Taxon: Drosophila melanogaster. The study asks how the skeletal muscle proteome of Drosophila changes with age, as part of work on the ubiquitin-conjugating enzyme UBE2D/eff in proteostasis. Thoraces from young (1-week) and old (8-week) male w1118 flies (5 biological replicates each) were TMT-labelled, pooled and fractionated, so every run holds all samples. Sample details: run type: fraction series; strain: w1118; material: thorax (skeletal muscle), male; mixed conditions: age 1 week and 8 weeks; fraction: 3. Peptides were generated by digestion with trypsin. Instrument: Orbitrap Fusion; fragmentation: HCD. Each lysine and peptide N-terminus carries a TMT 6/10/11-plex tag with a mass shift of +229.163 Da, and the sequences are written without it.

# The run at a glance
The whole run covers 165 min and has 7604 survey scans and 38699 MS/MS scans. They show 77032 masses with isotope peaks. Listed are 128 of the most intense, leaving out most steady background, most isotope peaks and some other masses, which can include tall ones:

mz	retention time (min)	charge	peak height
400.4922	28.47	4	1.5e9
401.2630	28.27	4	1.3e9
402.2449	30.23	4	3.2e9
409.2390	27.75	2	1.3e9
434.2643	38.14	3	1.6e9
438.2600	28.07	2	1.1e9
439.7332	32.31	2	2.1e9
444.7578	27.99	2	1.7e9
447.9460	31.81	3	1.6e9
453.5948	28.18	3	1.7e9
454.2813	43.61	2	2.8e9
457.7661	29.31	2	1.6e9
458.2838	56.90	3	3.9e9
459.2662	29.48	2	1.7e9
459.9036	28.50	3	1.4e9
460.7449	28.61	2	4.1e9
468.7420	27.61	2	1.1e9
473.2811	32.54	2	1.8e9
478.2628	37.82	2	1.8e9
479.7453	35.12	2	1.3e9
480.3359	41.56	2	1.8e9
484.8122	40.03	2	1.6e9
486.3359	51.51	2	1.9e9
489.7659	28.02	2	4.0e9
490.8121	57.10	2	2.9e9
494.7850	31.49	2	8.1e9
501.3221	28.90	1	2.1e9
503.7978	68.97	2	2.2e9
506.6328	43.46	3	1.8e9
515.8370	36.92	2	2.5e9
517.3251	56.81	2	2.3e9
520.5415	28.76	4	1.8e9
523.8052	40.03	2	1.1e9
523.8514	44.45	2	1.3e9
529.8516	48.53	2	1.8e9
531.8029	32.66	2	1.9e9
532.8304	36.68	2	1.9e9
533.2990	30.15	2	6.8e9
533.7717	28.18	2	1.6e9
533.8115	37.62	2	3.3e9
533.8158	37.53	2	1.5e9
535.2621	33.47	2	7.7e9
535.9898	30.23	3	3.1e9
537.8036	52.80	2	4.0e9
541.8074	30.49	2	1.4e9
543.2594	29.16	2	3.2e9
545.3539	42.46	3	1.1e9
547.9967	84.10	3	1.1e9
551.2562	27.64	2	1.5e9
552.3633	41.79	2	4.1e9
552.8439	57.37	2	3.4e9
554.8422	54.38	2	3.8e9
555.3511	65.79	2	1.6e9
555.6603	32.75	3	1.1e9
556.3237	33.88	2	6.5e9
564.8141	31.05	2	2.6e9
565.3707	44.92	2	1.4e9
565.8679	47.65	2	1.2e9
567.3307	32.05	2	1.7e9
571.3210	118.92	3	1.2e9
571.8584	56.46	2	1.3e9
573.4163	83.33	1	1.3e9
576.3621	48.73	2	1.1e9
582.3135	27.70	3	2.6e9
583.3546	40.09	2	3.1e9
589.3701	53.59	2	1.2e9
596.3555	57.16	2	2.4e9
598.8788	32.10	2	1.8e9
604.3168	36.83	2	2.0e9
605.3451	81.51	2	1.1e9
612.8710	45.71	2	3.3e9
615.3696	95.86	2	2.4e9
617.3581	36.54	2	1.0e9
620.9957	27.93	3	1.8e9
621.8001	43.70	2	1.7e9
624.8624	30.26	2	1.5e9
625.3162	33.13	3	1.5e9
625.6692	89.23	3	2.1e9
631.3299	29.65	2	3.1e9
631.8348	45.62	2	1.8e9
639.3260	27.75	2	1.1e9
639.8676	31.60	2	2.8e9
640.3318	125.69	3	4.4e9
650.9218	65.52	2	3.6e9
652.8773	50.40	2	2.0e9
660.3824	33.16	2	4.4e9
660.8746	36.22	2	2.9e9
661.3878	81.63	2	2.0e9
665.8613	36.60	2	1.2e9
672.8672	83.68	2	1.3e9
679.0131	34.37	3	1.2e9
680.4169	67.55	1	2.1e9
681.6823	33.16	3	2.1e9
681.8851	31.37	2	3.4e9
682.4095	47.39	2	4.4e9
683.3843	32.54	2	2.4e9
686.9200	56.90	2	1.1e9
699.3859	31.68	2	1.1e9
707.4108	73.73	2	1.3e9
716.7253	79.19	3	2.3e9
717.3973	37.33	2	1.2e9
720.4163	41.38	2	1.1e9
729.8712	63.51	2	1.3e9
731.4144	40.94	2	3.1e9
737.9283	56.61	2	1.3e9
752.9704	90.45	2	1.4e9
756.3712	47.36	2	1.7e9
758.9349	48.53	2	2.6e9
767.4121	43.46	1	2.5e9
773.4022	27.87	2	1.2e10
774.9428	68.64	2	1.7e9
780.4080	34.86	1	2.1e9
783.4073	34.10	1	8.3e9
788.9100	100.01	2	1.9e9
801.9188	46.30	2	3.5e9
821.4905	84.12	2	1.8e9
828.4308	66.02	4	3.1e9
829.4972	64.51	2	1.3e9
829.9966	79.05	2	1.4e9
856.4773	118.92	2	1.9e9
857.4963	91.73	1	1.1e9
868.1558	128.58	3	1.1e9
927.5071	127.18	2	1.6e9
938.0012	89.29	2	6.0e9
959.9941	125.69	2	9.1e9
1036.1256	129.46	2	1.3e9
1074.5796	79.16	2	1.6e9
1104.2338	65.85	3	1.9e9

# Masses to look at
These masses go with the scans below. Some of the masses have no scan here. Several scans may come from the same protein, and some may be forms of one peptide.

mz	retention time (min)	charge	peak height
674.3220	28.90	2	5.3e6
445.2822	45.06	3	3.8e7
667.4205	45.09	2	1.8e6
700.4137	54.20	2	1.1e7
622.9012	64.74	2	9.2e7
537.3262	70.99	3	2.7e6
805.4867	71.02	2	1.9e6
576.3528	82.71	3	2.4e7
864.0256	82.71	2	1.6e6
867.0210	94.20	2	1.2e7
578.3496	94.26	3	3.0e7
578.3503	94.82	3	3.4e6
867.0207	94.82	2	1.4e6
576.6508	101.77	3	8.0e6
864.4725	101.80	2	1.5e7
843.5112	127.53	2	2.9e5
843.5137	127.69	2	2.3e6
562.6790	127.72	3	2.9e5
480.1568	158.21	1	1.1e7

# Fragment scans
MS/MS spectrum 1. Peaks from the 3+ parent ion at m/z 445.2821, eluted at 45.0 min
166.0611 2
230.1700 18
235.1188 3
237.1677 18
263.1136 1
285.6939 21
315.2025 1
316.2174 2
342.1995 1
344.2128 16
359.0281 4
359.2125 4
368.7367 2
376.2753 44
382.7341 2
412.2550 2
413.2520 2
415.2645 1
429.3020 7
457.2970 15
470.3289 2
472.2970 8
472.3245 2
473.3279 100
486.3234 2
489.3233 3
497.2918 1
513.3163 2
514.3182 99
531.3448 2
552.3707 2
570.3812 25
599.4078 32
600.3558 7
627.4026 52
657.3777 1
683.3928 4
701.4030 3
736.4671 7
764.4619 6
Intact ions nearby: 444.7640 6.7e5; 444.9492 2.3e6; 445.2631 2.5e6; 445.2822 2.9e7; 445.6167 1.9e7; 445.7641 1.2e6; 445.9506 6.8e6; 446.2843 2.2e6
Leading candidate: NLGIHPPK (0.99)
Matched peaks:
166.0611 2 n/a
230.1700 18 intact tag
235.1188 3 HP internal
237.1677 18 y2++
263.1136 1 n/a
285.6939 21 y3++
315.2025 1 n/a
316.2174 2 a1
342.1995 1 n/a
344.2128 16 b1
359.0281 4 n/a
359.2125 4 n/a
368.7367 2 n/a
376.2753 44 y1
382.7341 2 b5++
412.2550 2 n/a
413.2520 2 n/a
415.2645 1 n/a
429.3020 7 a2
457.2970 15 b2
470.3289 2 n/a
472.2970 8 n/a
472.3245 2 n/a
473.3279 100 y2
486.3234 2 a3
489.3233 3 n/a
497.2918 1 b3-NH3
513.3163 2 n/a
514.3182 99 b3
531.3448 2 n/a
552.3707 2 y3-H2O
570.3812 25 y3
599.4078 32 a4
600.3558 7 n/a
627.4026 52 b4
657.3777 1 n/a
683.3928 4 n/a
701.4030 3 n/a
736.4671 7 a5
764.4619 6 b5

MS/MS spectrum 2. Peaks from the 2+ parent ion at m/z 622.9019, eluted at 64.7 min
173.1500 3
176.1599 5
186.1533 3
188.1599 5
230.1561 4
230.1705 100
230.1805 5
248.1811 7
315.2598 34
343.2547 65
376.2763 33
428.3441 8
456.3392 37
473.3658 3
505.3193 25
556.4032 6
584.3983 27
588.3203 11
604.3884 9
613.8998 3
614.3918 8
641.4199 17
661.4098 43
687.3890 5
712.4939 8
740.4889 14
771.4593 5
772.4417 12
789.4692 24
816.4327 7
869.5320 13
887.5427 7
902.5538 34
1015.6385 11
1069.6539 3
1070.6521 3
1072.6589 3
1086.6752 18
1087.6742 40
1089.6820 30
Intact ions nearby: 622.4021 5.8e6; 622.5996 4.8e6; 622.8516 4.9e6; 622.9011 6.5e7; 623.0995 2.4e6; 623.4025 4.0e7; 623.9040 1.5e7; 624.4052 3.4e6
Leading candidate: LLQGVEK (0.99)
Matched peaks:
173.1500 3 n/a
176.1599 5 n/a
186.1533 3 n/a
188.1599 5 n/a
230.1561 4 n/a
230.1705 100 intact tag
230.1805 5 n/a
248.1811 7 n/a
315.2598 34 a1
343.2547 65 b1
376.2763 33 y1
428.3441 8 a2
456.3392 37 b2
473.3658 3 n/a
505.3193 25 y2
556.4032 6 a3
584.3983 27 b3
588.3203 11 n/a
604.3884 9 y3
613.8998 3 p-H2O++
614.3918 8 p-NH3++
641.4199 17 b4
661.4098 43 y4
687.3890 5 n/a
712.4939 8 a5
740.4889 14 b5
771.4593 5 y5-H2O
772.4417 12 y5-NH3
789.4692 24 y5
816.4327 7 n/a
869.5320 13 b6
887.5427 7 n/a
902.5538 34 y6
1015.6385 11 n/a
1069.6539 3 n/a
1070.6521 3 n/a
1072.6589 3 n/a
1086.6752 18 n/a
1087.6742 40 n/a
1089.6820 30 n/a

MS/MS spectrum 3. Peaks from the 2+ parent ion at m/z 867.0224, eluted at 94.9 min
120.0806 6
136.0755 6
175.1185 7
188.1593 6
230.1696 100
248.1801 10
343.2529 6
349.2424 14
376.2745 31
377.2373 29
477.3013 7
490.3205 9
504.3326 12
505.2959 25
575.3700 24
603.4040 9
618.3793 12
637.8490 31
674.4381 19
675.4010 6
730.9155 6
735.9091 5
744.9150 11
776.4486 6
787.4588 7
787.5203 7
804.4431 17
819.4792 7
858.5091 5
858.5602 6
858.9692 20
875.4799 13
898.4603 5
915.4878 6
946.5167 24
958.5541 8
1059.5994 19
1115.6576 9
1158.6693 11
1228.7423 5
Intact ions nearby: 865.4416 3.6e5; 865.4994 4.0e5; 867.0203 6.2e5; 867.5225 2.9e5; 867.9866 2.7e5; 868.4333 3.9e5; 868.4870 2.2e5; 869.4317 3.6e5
Leading candidate: FQLGEAAIVAQK (0.99)
Matched peaks:
120.0806 6 imm(F)
136.0755 6 n/a
175.1185 7 n/a
188.1593 6 n/a
230.1696 100 intact tag
248.1801 10 n/a
343.2529 6 n/a
349.2424 14 a1
376.2745 31 y1
377.2373 29 b1
477.3013 7 a2
490.3205 9 n/a
504.3326 12 y2
505.2959 25 b2
575.3700 24 y3
603.4040 9 n/a
618.3793 12 b3
637.8490 31 n/a
674.4381 19 y4
675.4010 6 b4
730.9155 6 n/a
735.9091 5 n/a
744.9150 11 n/a
776.4486 6 a5
787.4588 7 n/a
787.5203 7 y5
804.4431 17 b5
819.4792 7 n/a
858.5091 5 p-NH3++
858.5602 6 y6
858.9692 20 n/a
875.4799 13 b6
898.4603 5 n/a
915.4878 6 n/a
946.5167 24 b7
958.5541 8 n/a
1059.5994 19 b8
1115.6576 9 y9
1158.6693 11 b9
1228.7423 5 y10

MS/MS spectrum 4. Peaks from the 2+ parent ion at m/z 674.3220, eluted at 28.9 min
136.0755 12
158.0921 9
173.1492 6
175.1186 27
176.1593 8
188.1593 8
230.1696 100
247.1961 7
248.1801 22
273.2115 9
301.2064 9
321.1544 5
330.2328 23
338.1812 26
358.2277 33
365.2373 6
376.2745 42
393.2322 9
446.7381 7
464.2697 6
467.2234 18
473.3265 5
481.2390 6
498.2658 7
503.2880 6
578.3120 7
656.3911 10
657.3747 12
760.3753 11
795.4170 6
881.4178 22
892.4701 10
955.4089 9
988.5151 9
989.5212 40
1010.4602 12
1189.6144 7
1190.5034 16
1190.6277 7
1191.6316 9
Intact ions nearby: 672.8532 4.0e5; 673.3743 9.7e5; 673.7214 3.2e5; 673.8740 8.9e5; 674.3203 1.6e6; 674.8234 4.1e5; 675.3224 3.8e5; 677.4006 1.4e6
Leading candidate: YANSTDEYR (0.99)
Matched peaks:
136.0755 12 imm(Y)
158.0921 9 y1-NH3
173.1492 6 n/a
175.1186 27 y1
176.1593 8 n/a
188.1593 8 n/a
230.1696 100 intact tag
247.1961 7 n/a
248.1801 22 n/a
273.2115 9 n/a
301.2064 9 n/a
321.1544 5 y2-NH3
330.2328 23 n/a
338.1812 26 y2
358.2277 33 n/a
365.2373 6 a1
376.2745 42 n/a
393.2322 9 b1
446.7381 7 n/a
464.2697 6 b2
467.2234 18 y3
473.3265 5 n/a
481.2390 6 n/a
498.2658 7 n/a
503.2880 6 n/a
578.3120 7 b3
656.3911 10 n/a
657.3747 12 n/a
760.3753 11 n/a
795.4170 6 n/a
881.4178 22 b6
892.4701 10 n/a
955.4089 9 y8
988.5151 9 n/a
989.5212 40 n/a
1010.4602 12 b7
1189.6144 7 n/a
1190.5034 16 n/a
1190.6277 7 n/a
1191.6316 9 n/a

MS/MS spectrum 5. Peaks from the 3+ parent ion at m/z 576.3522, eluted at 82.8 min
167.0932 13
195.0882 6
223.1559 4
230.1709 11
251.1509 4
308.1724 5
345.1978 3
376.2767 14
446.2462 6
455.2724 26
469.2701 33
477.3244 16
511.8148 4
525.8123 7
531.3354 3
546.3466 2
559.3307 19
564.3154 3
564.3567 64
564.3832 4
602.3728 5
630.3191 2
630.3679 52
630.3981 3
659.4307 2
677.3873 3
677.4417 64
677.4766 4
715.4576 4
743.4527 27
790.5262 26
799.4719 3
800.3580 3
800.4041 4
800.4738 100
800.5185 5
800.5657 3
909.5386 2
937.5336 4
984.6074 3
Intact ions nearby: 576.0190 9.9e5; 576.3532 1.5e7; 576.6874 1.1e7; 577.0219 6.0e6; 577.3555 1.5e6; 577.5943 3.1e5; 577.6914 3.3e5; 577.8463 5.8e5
Leading candidate: DTLAIGHLISTK (0.99)
Matched peaks:
167.0932 13 GH-CO internal
195.0882 6 GH internal
223.1559 4 HL-CO internal
230.1709 11 intact tag
251.1509 4 HL internal
308.1724 5 IGH internal
345.1978 3 b1
376.2767 14 y1
446.2462 6 b2
455.2724 26 n/a
469.2701 33 b7++
477.3244 16 y2
511.8148 4 n/a
525.8123 7 b8++
531.3354 3 a3
546.3466 2 y3-H2O
559.3307 19 b3
564.3154 3 n/a
564.3567 64 y3
564.3832 4 n/a
602.3728 5 a4
630.3191 2 n/a
630.3679 52 b4
630.3981 3 n/a
659.4307 2 y4-H2O
677.3873 3 n/a
677.4417 64 y4
677.4766 4 n/a
715.4576 4 a5
743.4527 27 b5
790.5262 26 y5
799.4719 3 n/a
800.3580 3 n/a
800.4041 4 n/a
800.4738 100 b6
800.5185 5 n/a
800.5657 3 n/a
909.5386 2 a7
937.5336 4 b7
984.6074 3 y7

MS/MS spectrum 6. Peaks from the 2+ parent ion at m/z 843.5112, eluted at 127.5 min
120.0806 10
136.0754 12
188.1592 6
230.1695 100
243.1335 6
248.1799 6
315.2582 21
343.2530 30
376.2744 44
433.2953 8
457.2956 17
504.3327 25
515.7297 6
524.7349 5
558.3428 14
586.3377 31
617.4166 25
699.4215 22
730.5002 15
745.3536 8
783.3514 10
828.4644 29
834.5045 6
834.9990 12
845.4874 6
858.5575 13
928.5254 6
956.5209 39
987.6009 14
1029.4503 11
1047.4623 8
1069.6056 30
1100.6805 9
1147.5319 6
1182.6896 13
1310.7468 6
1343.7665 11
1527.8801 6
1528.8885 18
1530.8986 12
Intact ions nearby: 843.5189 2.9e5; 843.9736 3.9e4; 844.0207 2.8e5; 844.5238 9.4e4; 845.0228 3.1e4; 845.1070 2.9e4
Leading candidate: LNELEQLLQK (0.99)
Matched peaks:
120.0806 10 n/a
136.0754 12 n/a
188.1592 6 n/a
230.1695 100 intact tag
243.1335 6 EL internal
248.1799 6 n/a
315.2582 21 a1
343.2530 30 b1
376.2744 44 y1
433.2953 8 n/a
457.2956 17 b2
504.3327 25 y2
515.7297 6 n/a
524.7349 5 n/a
558.3428 14 a3
586.3377 31 b3
617.4166 25 y3
699.4215 22 b4
730.5002 15 y4
745.3536 8 n/a
783.3514 10 n/a
828.4644 29 b5
834.5045 6 p-H2O++
834.9990 12 p-NH3++
845.4874 6 n/a
858.5575 13 y5
928.5254 6 a6
956.5209 39 b6
987.6009 14 y6
1029.4503 11 n/a
1047.4623 8 n/a
1069.6056 30 b7
1100.6805 9 y7
1147.5319 6 n/a
1182.6896 13 b8
1310.7468 6 b9
1343.7665 11 y9
1527.8801 6 n/a
1528.8885 18 n/a
1530.8986 12 n/a

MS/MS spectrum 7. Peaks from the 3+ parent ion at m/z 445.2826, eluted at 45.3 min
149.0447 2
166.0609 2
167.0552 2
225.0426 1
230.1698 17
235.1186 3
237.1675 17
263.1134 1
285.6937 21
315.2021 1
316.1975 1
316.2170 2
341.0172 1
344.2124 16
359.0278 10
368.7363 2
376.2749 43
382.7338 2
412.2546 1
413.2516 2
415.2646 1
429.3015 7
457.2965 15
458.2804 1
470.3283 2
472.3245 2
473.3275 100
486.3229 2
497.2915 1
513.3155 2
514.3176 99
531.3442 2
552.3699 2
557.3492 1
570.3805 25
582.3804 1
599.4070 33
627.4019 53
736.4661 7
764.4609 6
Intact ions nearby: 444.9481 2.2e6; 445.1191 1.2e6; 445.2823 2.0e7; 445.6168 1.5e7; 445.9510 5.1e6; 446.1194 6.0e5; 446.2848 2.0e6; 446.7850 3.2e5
The same precursor as scan 1 and at about the same time. The peaks in common include scan 1's b4, b5, b5++, y1, y2, y2++, y3 and y3++.
Leading candidate: NLGIHPPK (0.99)
Matched peaks:
149.0447 2 n/a
166.0609 2 n/a
167.0552 2 n/a
225.0426 1 n/a
230.1698 17 intact tag
235.1186 3 HP internal
237.1675 17 y2++
263.1134 1 n/a
285.6937 21 y3++
315.2021 1 n/a
316.1975 1 n/a
316.2170 2 a1
341.0172 1 n/a
344.2124 16 b1
359.0278 10 n/a
368.7363 2 n/a
376.2749 43 y1
382.7338 2 b5++
412.2546 1 n/a
413.2516 2 n/a
415.2646 1 n/a
429.3015 7 a2
457.2965 15 b2
458.2804 1 n/a
470.3283 2 n/a
472.3245 2 n/a
473.3275 100 y2
486.3229 2 a3
497.2915 1 b3-NH3
513.3155 2 n/a
514.3176 99 b3
531.3442 2 n/a
552.3699 2 y3-H2O
557.3492 1 n/a
570.3805 25 y3
582.3804 1 n/a
599.4070 33 a4
627.4019 53 b4
736.4661 7 a5
764.4609 6 b5

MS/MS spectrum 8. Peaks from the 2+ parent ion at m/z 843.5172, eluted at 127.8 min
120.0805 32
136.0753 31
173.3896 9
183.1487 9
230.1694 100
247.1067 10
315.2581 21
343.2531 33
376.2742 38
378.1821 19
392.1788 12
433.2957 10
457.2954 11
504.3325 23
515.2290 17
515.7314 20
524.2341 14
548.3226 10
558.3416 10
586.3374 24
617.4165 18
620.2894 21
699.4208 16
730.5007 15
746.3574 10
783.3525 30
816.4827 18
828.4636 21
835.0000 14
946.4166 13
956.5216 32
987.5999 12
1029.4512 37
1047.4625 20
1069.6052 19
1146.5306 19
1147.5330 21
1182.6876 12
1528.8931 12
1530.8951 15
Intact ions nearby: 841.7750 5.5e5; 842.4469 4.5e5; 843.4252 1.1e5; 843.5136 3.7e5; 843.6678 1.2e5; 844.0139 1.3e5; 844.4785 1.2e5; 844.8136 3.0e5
Same precursor as scan 6 and at about the same time. The peaks in common include scan 6's b6, b7, b8, y1, y2, y3, y4 and y6.
Leading candidate: LNELEQLLQK (0.90)
Matched peaks:
120.0805 32 n/a
136.0753 31 n/a
173.3896 9 n/a
183.1487 9 n/a
230.1694 100 intact tag
247.1067 10 n/a
315.2581 21 a1
343.2531 33 b1
376.2742 38 y1
378.1821 19 n/a
392.1788 12 n/a
433.2957 10 n/a
457.2954 11 b2
504.3325 23 y2
515.2290 17 n/a
515.7314 20 n/a
524.2341 14 n/a
548.3226 10 n/a
558.3416 10 a3
586.3374 24 b3
617.4165 18 y3
620.2894 21 n/a
699.4208 16 b4
730.5007 15 y4
746.3574 10 n/a
783.3525 30 n/a
816.4827 18 n/a
828.4636 21 b5
835.0000 14 p-NH3++
946.4166 13 n/a
956.5216 32 b6
987.5999 12 y6
1029.4512 37 n/a
1047.4625 20 n/a
1069.6052 19 b7
1146.5306 19 n/a
1147.5330 21 n/a
1182.6876 12 b8
1528.8931 12 n/a
1530.8951 15 n/a

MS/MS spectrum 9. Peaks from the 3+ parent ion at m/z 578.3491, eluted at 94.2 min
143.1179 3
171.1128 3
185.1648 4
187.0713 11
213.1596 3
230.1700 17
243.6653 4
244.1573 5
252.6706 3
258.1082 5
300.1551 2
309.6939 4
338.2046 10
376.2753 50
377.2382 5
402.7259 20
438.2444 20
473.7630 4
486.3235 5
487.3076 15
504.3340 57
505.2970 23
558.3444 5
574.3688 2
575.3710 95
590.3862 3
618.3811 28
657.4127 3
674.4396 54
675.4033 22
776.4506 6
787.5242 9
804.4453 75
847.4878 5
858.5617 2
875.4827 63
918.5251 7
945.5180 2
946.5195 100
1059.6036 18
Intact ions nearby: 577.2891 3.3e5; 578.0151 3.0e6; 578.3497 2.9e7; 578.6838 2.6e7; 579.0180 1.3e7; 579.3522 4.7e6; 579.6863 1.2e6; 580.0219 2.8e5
Same neutral mass as scan 3, in a different charge state. The peaks in common include that scan's b7, b8, y1, y2, y3, y4, y5 and y6.
Leading candidate: FQLGEAAIVAQK (0.99)
Matched peaks:
143.1179 3 LG-CO internal
171.1128 3 LG internal
185.1648 4 IV-CO internal
187.0713 11 GE internal
213.1596 3 IV internal
230.1700 17 intact tag
243.6653 4 n/a
244.1573 5 y2-NH3++
252.6706 3 y2++
258.1082 5 GEA internal
300.1551 2 LGE internal
309.6939 4 n/a
338.2046 10 n/a
376.2753 50 y1
377.2382 5 b1
402.7259 20 n/a
438.2444 20 n/a
473.7630 4 n/a
486.3235 5 y2-H2O
487.3076 15 y2-NH3
504.3340 57 y2
505.2970 23 b2
558.3444 5 n/a
574.3688 2 n/a
575.3710 95 y3
590.3862 3 a3
618.3811 28 b3
657.4127 3 y4-NH3
674.4396 54 y4
675.4033 22 b4
776.4506 6 a5
787.5242 9 y5
804.4453 75 b5
847.4878 5 a6
858.5617 2 y6
875.4827 63 b6
918.5251 7 a7
945.5180 2 n/a
946.5195 100 b7
1059.6036 18 b8

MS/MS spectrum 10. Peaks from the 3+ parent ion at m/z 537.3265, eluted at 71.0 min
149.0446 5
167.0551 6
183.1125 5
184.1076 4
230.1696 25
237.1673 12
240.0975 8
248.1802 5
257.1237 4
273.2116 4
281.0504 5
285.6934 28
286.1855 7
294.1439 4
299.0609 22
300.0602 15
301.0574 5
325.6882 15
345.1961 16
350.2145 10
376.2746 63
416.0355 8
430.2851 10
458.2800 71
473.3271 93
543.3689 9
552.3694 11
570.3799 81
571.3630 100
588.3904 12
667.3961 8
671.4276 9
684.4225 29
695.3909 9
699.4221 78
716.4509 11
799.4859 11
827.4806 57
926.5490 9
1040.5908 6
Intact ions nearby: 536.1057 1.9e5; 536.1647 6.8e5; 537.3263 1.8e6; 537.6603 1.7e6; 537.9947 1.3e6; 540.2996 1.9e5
Leading candidate: DLLQQVNPPK (0.99)
Matched peaks:
149.0446 5 n/a
167.0551 6 n/a
183.1125 5 n/a
184.1076 4 n/a
230.1696 25 intact tag
237.1673 12 y2++
240.0975 8 n/a
248.1802 5 n/a
257.1237 4 QQ internal
273.2116 4 n/a
281.0504 5 n/a
285.6934 28 y3++
286.1855 7 n/a
294.1439 4 n/a
299.0609 22 n/a
300.0602 15 n/a
301.0574 5 n/a
325.6882 15 n/a
345.1961 16 b1
350.2145 10 n/a
376.2746 63 y1
416.0355 8 n/a
430.2851 10 a2
458.2800 71 b2
473.3271 93 y2
543.3689 9 a3
552.3694 11 y3-H2O
570.3799 81 y3
571.3630 100 b3
588.3904 12 n/a
667.3961 8 y4-NH3
671.4276 9 a4
684.4225 29 y4
695.3909 9 n/a
699.4221 78 b4
716.4509 11 n/a
799.4859 11 a5
827.4806 57 b5
926.5490 9 b6
1040.5908 6 b7

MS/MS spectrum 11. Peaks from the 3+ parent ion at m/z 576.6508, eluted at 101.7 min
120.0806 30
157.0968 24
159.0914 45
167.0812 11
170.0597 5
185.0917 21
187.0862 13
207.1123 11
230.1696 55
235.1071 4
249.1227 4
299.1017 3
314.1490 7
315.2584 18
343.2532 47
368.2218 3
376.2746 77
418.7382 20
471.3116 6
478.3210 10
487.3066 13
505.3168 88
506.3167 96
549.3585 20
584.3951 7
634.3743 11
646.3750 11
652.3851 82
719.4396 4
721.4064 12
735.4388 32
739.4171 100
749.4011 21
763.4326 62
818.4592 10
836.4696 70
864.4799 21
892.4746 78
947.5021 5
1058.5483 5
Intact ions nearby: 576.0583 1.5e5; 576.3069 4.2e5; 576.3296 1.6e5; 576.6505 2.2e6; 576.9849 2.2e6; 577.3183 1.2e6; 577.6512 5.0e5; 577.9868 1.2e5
Leading candidate: LYAWEPSFEK (0.99)
Matched peaks:
120.0806 30 imm(F)
157.0968 24 PS-CO internal
159.0914 45 imm(W)
167.0812 11 PS-H2O internal
170.0597 5 n/a
185.0917 21 PS internal
187.0862 13 n/a
207.1123 11 YA-CO internal
230.1696 55 intact tag
235.1071 4 YA internal
249.1227 4 n/a
299.1017 3 n/a
314.1490 7 n/a
315.2584 18 a1
343.2532 47 b1
368.2218 3 n/a
376.2746 77 y1
418.7382 20 y5++
471.3116 6 n/a
478.3210 10 a2
487.3066 13 y2-H2O
505.3168 88 y2
506.3167 96 b2
549.3585 20 a3
584.3951 7 n/a
634.3743 11 y3-H2O
646.3750 11 n/a
652.3851 82 y3
719.4396 4 n/a
721.4064 12 y4-H2O
735.4388 32 a4
739.4171 100 y4
749.4011 21 n/a
763.4326 62 b4
818.4592 10 y5-H2O
836.4696 70 y5
864.4799 21 a5
892.4746 78 b5
947.5021 5 y6-H2O
1058.5483 5 b7-H2O

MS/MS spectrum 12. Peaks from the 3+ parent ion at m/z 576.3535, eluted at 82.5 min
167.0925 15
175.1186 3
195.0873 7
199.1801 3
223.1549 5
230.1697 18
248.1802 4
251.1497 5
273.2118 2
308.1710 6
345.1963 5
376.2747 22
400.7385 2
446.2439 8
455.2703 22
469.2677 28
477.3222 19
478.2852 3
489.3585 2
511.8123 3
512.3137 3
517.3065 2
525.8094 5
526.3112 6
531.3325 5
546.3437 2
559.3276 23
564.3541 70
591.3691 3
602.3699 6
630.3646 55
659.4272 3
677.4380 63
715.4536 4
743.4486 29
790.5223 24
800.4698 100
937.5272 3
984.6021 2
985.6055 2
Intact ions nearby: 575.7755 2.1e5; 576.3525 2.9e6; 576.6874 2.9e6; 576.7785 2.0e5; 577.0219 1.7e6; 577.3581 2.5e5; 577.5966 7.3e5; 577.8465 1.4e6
The same precursor as scan 5 and at about the same time. The peaks in common include scan 5's b7++, b8++, y1, y2, y3, y4, y5 and y7.
Leading candidate: DTLAIGHLISTK (0.99)
Matched peaks:
167.0925 15 GH-CO internal
175.1186 3 n/a
195.0873 7 GH internal
199.1801 3 n/a
223.1549 5 HL-CO internal
230.1697 18 intact tag
248.1802 4 n/a
251.1497 5 HL internal
273.2118 2 n/a
308.1710 6 IGH internal
345.1963 5 b1
376.2747 22 y1
400.7385 2 n/a
446.2439 8 b2
455.2703 22 n/a
469.2677 28 b7++
477.3222 19 y2
478.2852 3 n/a
489.3585 2 n/a
511.8123 3 n/a
512.3137 3 n/a
517.3065 2 n/a
525.8094 5 b8++
526.3112 6 b8++ isotope
531.3325 5 a3
546.3437 2 y3-H2O
559.3276 23 b3
564.3541 70 y3
591.3691 3 n/a
602.3699 6 a4
630.3646 55 b4
659.4272 3 y4-H2O
677.4380 63 y4
715.4536 4 a5
743.4486 29 b5
790.5223 24 y5
800.4698 100 b6
937.5272 3 b7
984.6021 2 y7
985.6055 2 y7 isotope

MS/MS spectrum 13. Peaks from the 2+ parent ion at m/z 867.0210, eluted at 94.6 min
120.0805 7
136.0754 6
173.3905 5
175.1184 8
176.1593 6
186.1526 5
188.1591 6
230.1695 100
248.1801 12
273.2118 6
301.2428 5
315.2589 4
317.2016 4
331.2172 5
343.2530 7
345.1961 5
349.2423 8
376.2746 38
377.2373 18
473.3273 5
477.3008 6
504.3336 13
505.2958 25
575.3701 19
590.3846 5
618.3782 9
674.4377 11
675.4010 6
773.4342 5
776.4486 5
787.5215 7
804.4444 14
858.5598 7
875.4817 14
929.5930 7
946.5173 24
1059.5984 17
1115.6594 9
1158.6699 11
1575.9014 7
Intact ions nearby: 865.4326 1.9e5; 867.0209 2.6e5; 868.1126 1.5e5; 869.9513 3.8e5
The same neutral mass as scan 9, in a different charge state and at about the same time. Recurring here: scan 9's b7, b8, y1, y2, y3, y4, y5 and y6.
Leading candidate: FQLGEAAIVAQK (0.99)
Matched peaks:
120.0805 7 imm(F)
136.0754 6 n/a
173.3905 5 n/a
175.1184 8 n/a
176.1593 6 n/a
186.1526 5 n/a
188.1591 6 n/a
230.1695 100 intact tag
248.1801 12 n/a
273.2118 6 n/a
301.2428 5 n/a
315.2589 4 n/a
317.2016 4 n/a
331.2172 5 n/a
343.2530 7 n/a
345.1961 5 n/a
349.2423 8 a1
376.2746 38 y1
377.2373 18 b1
473.3273 5 n/a
477.3008 6 a2
504.3336 13 y2
505.2958 25 b2
575.3701 19 y3
590.3846 5 a3
618.3782 9 b3
674.4377 11 y4
675.4010 6 b4
773.4342 5 n/a
776.4486 5 a5
787.5215 7 y5
804.4444 14 b5
858.5598 7 y6
875.4817 14 b6
929.5930 7 y7
946.5173 24 b7
1059.5984 17 b8
1115.6594 9 y9
1158.6699 11 b9
1575.9014 7 n/a

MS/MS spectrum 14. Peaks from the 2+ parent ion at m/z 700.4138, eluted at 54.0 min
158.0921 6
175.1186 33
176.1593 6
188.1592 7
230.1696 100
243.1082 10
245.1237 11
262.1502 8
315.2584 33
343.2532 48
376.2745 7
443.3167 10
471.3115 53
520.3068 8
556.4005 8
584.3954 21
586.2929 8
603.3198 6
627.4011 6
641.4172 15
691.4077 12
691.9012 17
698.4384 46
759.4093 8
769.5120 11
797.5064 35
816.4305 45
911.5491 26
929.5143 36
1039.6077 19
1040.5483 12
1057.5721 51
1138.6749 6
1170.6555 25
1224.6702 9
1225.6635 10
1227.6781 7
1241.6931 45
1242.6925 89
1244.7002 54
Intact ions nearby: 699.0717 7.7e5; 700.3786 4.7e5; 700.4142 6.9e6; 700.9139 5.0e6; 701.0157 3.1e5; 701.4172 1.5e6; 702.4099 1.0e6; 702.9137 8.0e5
Leading candidate: LQLGGVNQVSR (0.99)
Matched peaks:
158.0921 6 y1-NH3
175.1186 33 y1
176.1593 6 n/a
188.1592 7 n/a
230.1696 100 intact tag
243.1082 10 NQ internal
245.1237 11 y2-NH3
262.1502 8 y2
315.2584 33 a1
343.2532 48 b1
376.2745 7 n/a
443.3167 10 a2
471.3115 53 b2
520.3068 8 n/a
556.4005 8 a3
584.3954 21 b3
586.2929 8 y5-NH3
603.3198 6 y5
627.4011 6 n/a
641.4172 15 b4
691.4077 12 p-H2O++
691.9012 17 p-NH3++
698.4384 46 b5
759.4093 8 y7
769.5120 11 a6
797.5064 35 b6
816.4305 45 y8
911.5491 26 b7
929.5143 36 y9
1039.6077 19 b8
1040.5483 12 y10-NH3
1057.5721 51 y10
1138.6749 6 b9
1170.6555 25 n/a
1224.6702 9 n/a
1225.6635 10 n/a
1227.6781 7 n/a
1241.6931 45 n/a
1242.6925 89 n/a
1244.7002 54 n/a

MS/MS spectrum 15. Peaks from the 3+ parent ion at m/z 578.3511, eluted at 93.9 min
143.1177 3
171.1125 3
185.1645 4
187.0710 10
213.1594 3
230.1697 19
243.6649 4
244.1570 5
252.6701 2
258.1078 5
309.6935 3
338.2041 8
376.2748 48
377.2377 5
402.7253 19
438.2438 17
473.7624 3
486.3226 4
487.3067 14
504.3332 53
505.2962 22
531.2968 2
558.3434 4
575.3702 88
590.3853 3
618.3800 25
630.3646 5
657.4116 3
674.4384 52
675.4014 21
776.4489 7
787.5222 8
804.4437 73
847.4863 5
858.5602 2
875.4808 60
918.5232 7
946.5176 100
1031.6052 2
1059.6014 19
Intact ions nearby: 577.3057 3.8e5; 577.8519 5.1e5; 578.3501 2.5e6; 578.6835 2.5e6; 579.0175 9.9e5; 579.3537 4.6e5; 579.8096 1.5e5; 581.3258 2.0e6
The same neutral mass as scan 3, at another charge. Shared peaks include that scan's b7, b8, y1, y2, y3, y4, y5 and y6.
Leading candidate: FQLGEAAIVAQK (0.99)
Matched peaks:
143.1177 3 LG-CO internal
171.1125 3 LG internal
185.1645 4 IV-CO internal
187.0710 10 GE internal
213.1594 3 IV internal
230.1697 19 intact tag
243.6649 4 n/a
244.1570 5 y2-NH3++
252.6701 2 y2++
258.1078 5 GEA internal
309.6935 3 n/a
338.2041 8 n/a
376.2748 48 y1
377.2377 5 b1
402.7253 19 n/a
438.2438 17 n/a
473.7624 3 n/a
486.3226 4 y2-H2O
487.3067 14 y2-NH3
504.3332 53 y2
505.2962 22 b2
531.2968 2 n/a
558.3434 4 n/a
575.3702 88 y3
590.3853 3 a3
618.3800 25 b3
630.3646 5 n/a
657.4116 3 y4-NH3
674.4384 52 y4
675.4014 21 b4
776.4489 7 a5
787.5222 8 y5
804.4437 73 b5
847.4863 5 a6
858.5602 2 y6
875.4808 60 b6
918.5232 7 a7
946.5176 100 b7
1031.6052 2 a8
1059.6014 19 b8

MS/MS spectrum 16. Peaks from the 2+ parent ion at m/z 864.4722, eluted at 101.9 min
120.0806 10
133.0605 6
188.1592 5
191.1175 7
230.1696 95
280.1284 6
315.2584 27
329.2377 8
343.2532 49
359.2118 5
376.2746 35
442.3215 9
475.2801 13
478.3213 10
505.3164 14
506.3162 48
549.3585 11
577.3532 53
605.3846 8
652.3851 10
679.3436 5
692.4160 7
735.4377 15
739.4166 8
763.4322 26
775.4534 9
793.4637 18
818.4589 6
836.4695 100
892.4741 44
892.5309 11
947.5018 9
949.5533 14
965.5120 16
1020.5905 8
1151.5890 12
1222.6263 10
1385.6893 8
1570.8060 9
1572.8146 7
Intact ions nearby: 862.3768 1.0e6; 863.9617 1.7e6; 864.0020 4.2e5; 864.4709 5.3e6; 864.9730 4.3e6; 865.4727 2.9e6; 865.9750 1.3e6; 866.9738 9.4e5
The same neutral mass as scan 11, in a different charge state and at about the same time. The peaks in common include scan 11's b2, b4, b5, y1, y2, y3, y4 and y5.
Leading candidate: LYAWEPSFEK (0.99)
Matched peaks:
120.0806 10 imm(F)
133.0605 6 n/a
188.1592 5 n/a
191.1175 7 n/a
230.1696 95 intact tag
280.1284 6 n/a
315.2584 27 a1
329.2377 8 n/a
343.2532 49 b1
359.2118 5 n/a
376.2746 35 y1
442.3215 9 n/a
475.2801 13 n/a
478.3213 10 a2
505.3164 14 y2
506.3162 48 b2
549.3585 11 a3
577.3532 53 b3
605.3846 8 n/a
652.3851 10 y3
679.3436 5 n/a
692.4160 7 n/a
735.4377 15 a4
739.4166 8 y4
763.4322 26 b4
775.4534 9 n/a
793.4637 18 n/a
818.4589 6 y5-H2O
836.4695 100 y5
892.4741 44 b5
892.5309 11 n/a
947.5018 9 y6-H2O
949.5533 14 n/a
965.5120 16 y6
1020.5905 8 n/a
1151.5890 12 y7
1222.6263 10 y8
1385.6893 8 y9
1570.8060 9 n/a
1572.8146 7 n/a

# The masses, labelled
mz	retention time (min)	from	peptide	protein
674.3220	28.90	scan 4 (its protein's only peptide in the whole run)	YANSTDEYR	Sil1 (rests on one peptide)
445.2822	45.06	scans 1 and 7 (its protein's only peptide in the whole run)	NLGIHPPK	Rpt5 (rests on one peptide)
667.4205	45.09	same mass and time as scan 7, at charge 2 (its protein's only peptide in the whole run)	NLGIHPPK	Rpt5 (rests on one peptide)
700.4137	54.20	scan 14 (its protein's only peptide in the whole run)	LQLGGVNQVSR	pst (rests on one peptide)
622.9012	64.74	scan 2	LLQGVEK	Mhc (or a close relative)
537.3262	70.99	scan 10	DLLQQVNPPK	Mhc (or a close relative)
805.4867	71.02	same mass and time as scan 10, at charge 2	DLLQQVNPPK	Mhc (or a close relative)
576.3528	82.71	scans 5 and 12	DTLAIGHLISTK	protein-glutamine gamma-glutamyltransferase (Q9VLU2)
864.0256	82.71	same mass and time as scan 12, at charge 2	DTLAIGHLISTK	protein-glutamine gamma-glutamyltransferase (Q9VLU2)
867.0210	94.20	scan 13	FQLGEAAIVAQK	protein-glutamine gamma-glutamyltransferase (Q9VLU2)
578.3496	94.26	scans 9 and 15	FQLGEAAIVAQK	protein-glutamine gamma-glutamyltransferase (Q9VLU2)
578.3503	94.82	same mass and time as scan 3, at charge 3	FQLGEAAIVAQK	protein-glutamine gamma-glutamyltransferase (Q9VLU2)
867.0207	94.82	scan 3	FQLGEAAIVAQK	protein-glutamine gamma-glutamyltransferase (Q9VLU2)
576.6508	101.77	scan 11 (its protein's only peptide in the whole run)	LYAWEPSFEK	MRP (rests on one peptide)
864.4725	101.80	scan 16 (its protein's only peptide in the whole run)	LYAWEPSFEK	MRP (rests on one peptide)
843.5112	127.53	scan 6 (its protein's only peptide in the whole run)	LNELEQLLQK	GCC88 (rests on one peptide)
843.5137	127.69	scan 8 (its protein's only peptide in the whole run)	LNELEQLLQK	GCC88 (rests on one peptide)
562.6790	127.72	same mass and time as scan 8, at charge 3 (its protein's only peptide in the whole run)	LNELEQLLQK	GCC88 (rests on one peptide)
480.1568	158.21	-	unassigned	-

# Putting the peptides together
- Scans 2 and 10: 2 peptides of Isoform BABDB of Myosin heavy chain, muscle (Mhc, P05661-3). These scans cover residues 75-84 and 730-736 of its 1962 residues. Each could also come from a close relative.
- Scans 3, 5, 9, 12, 13 and 15: 2 peptides of protein-glutamine gamma-glutamyltransferase (Tg, Q9VLU2). These scans cover residues 477-488 and 656-667 of its 776 residues.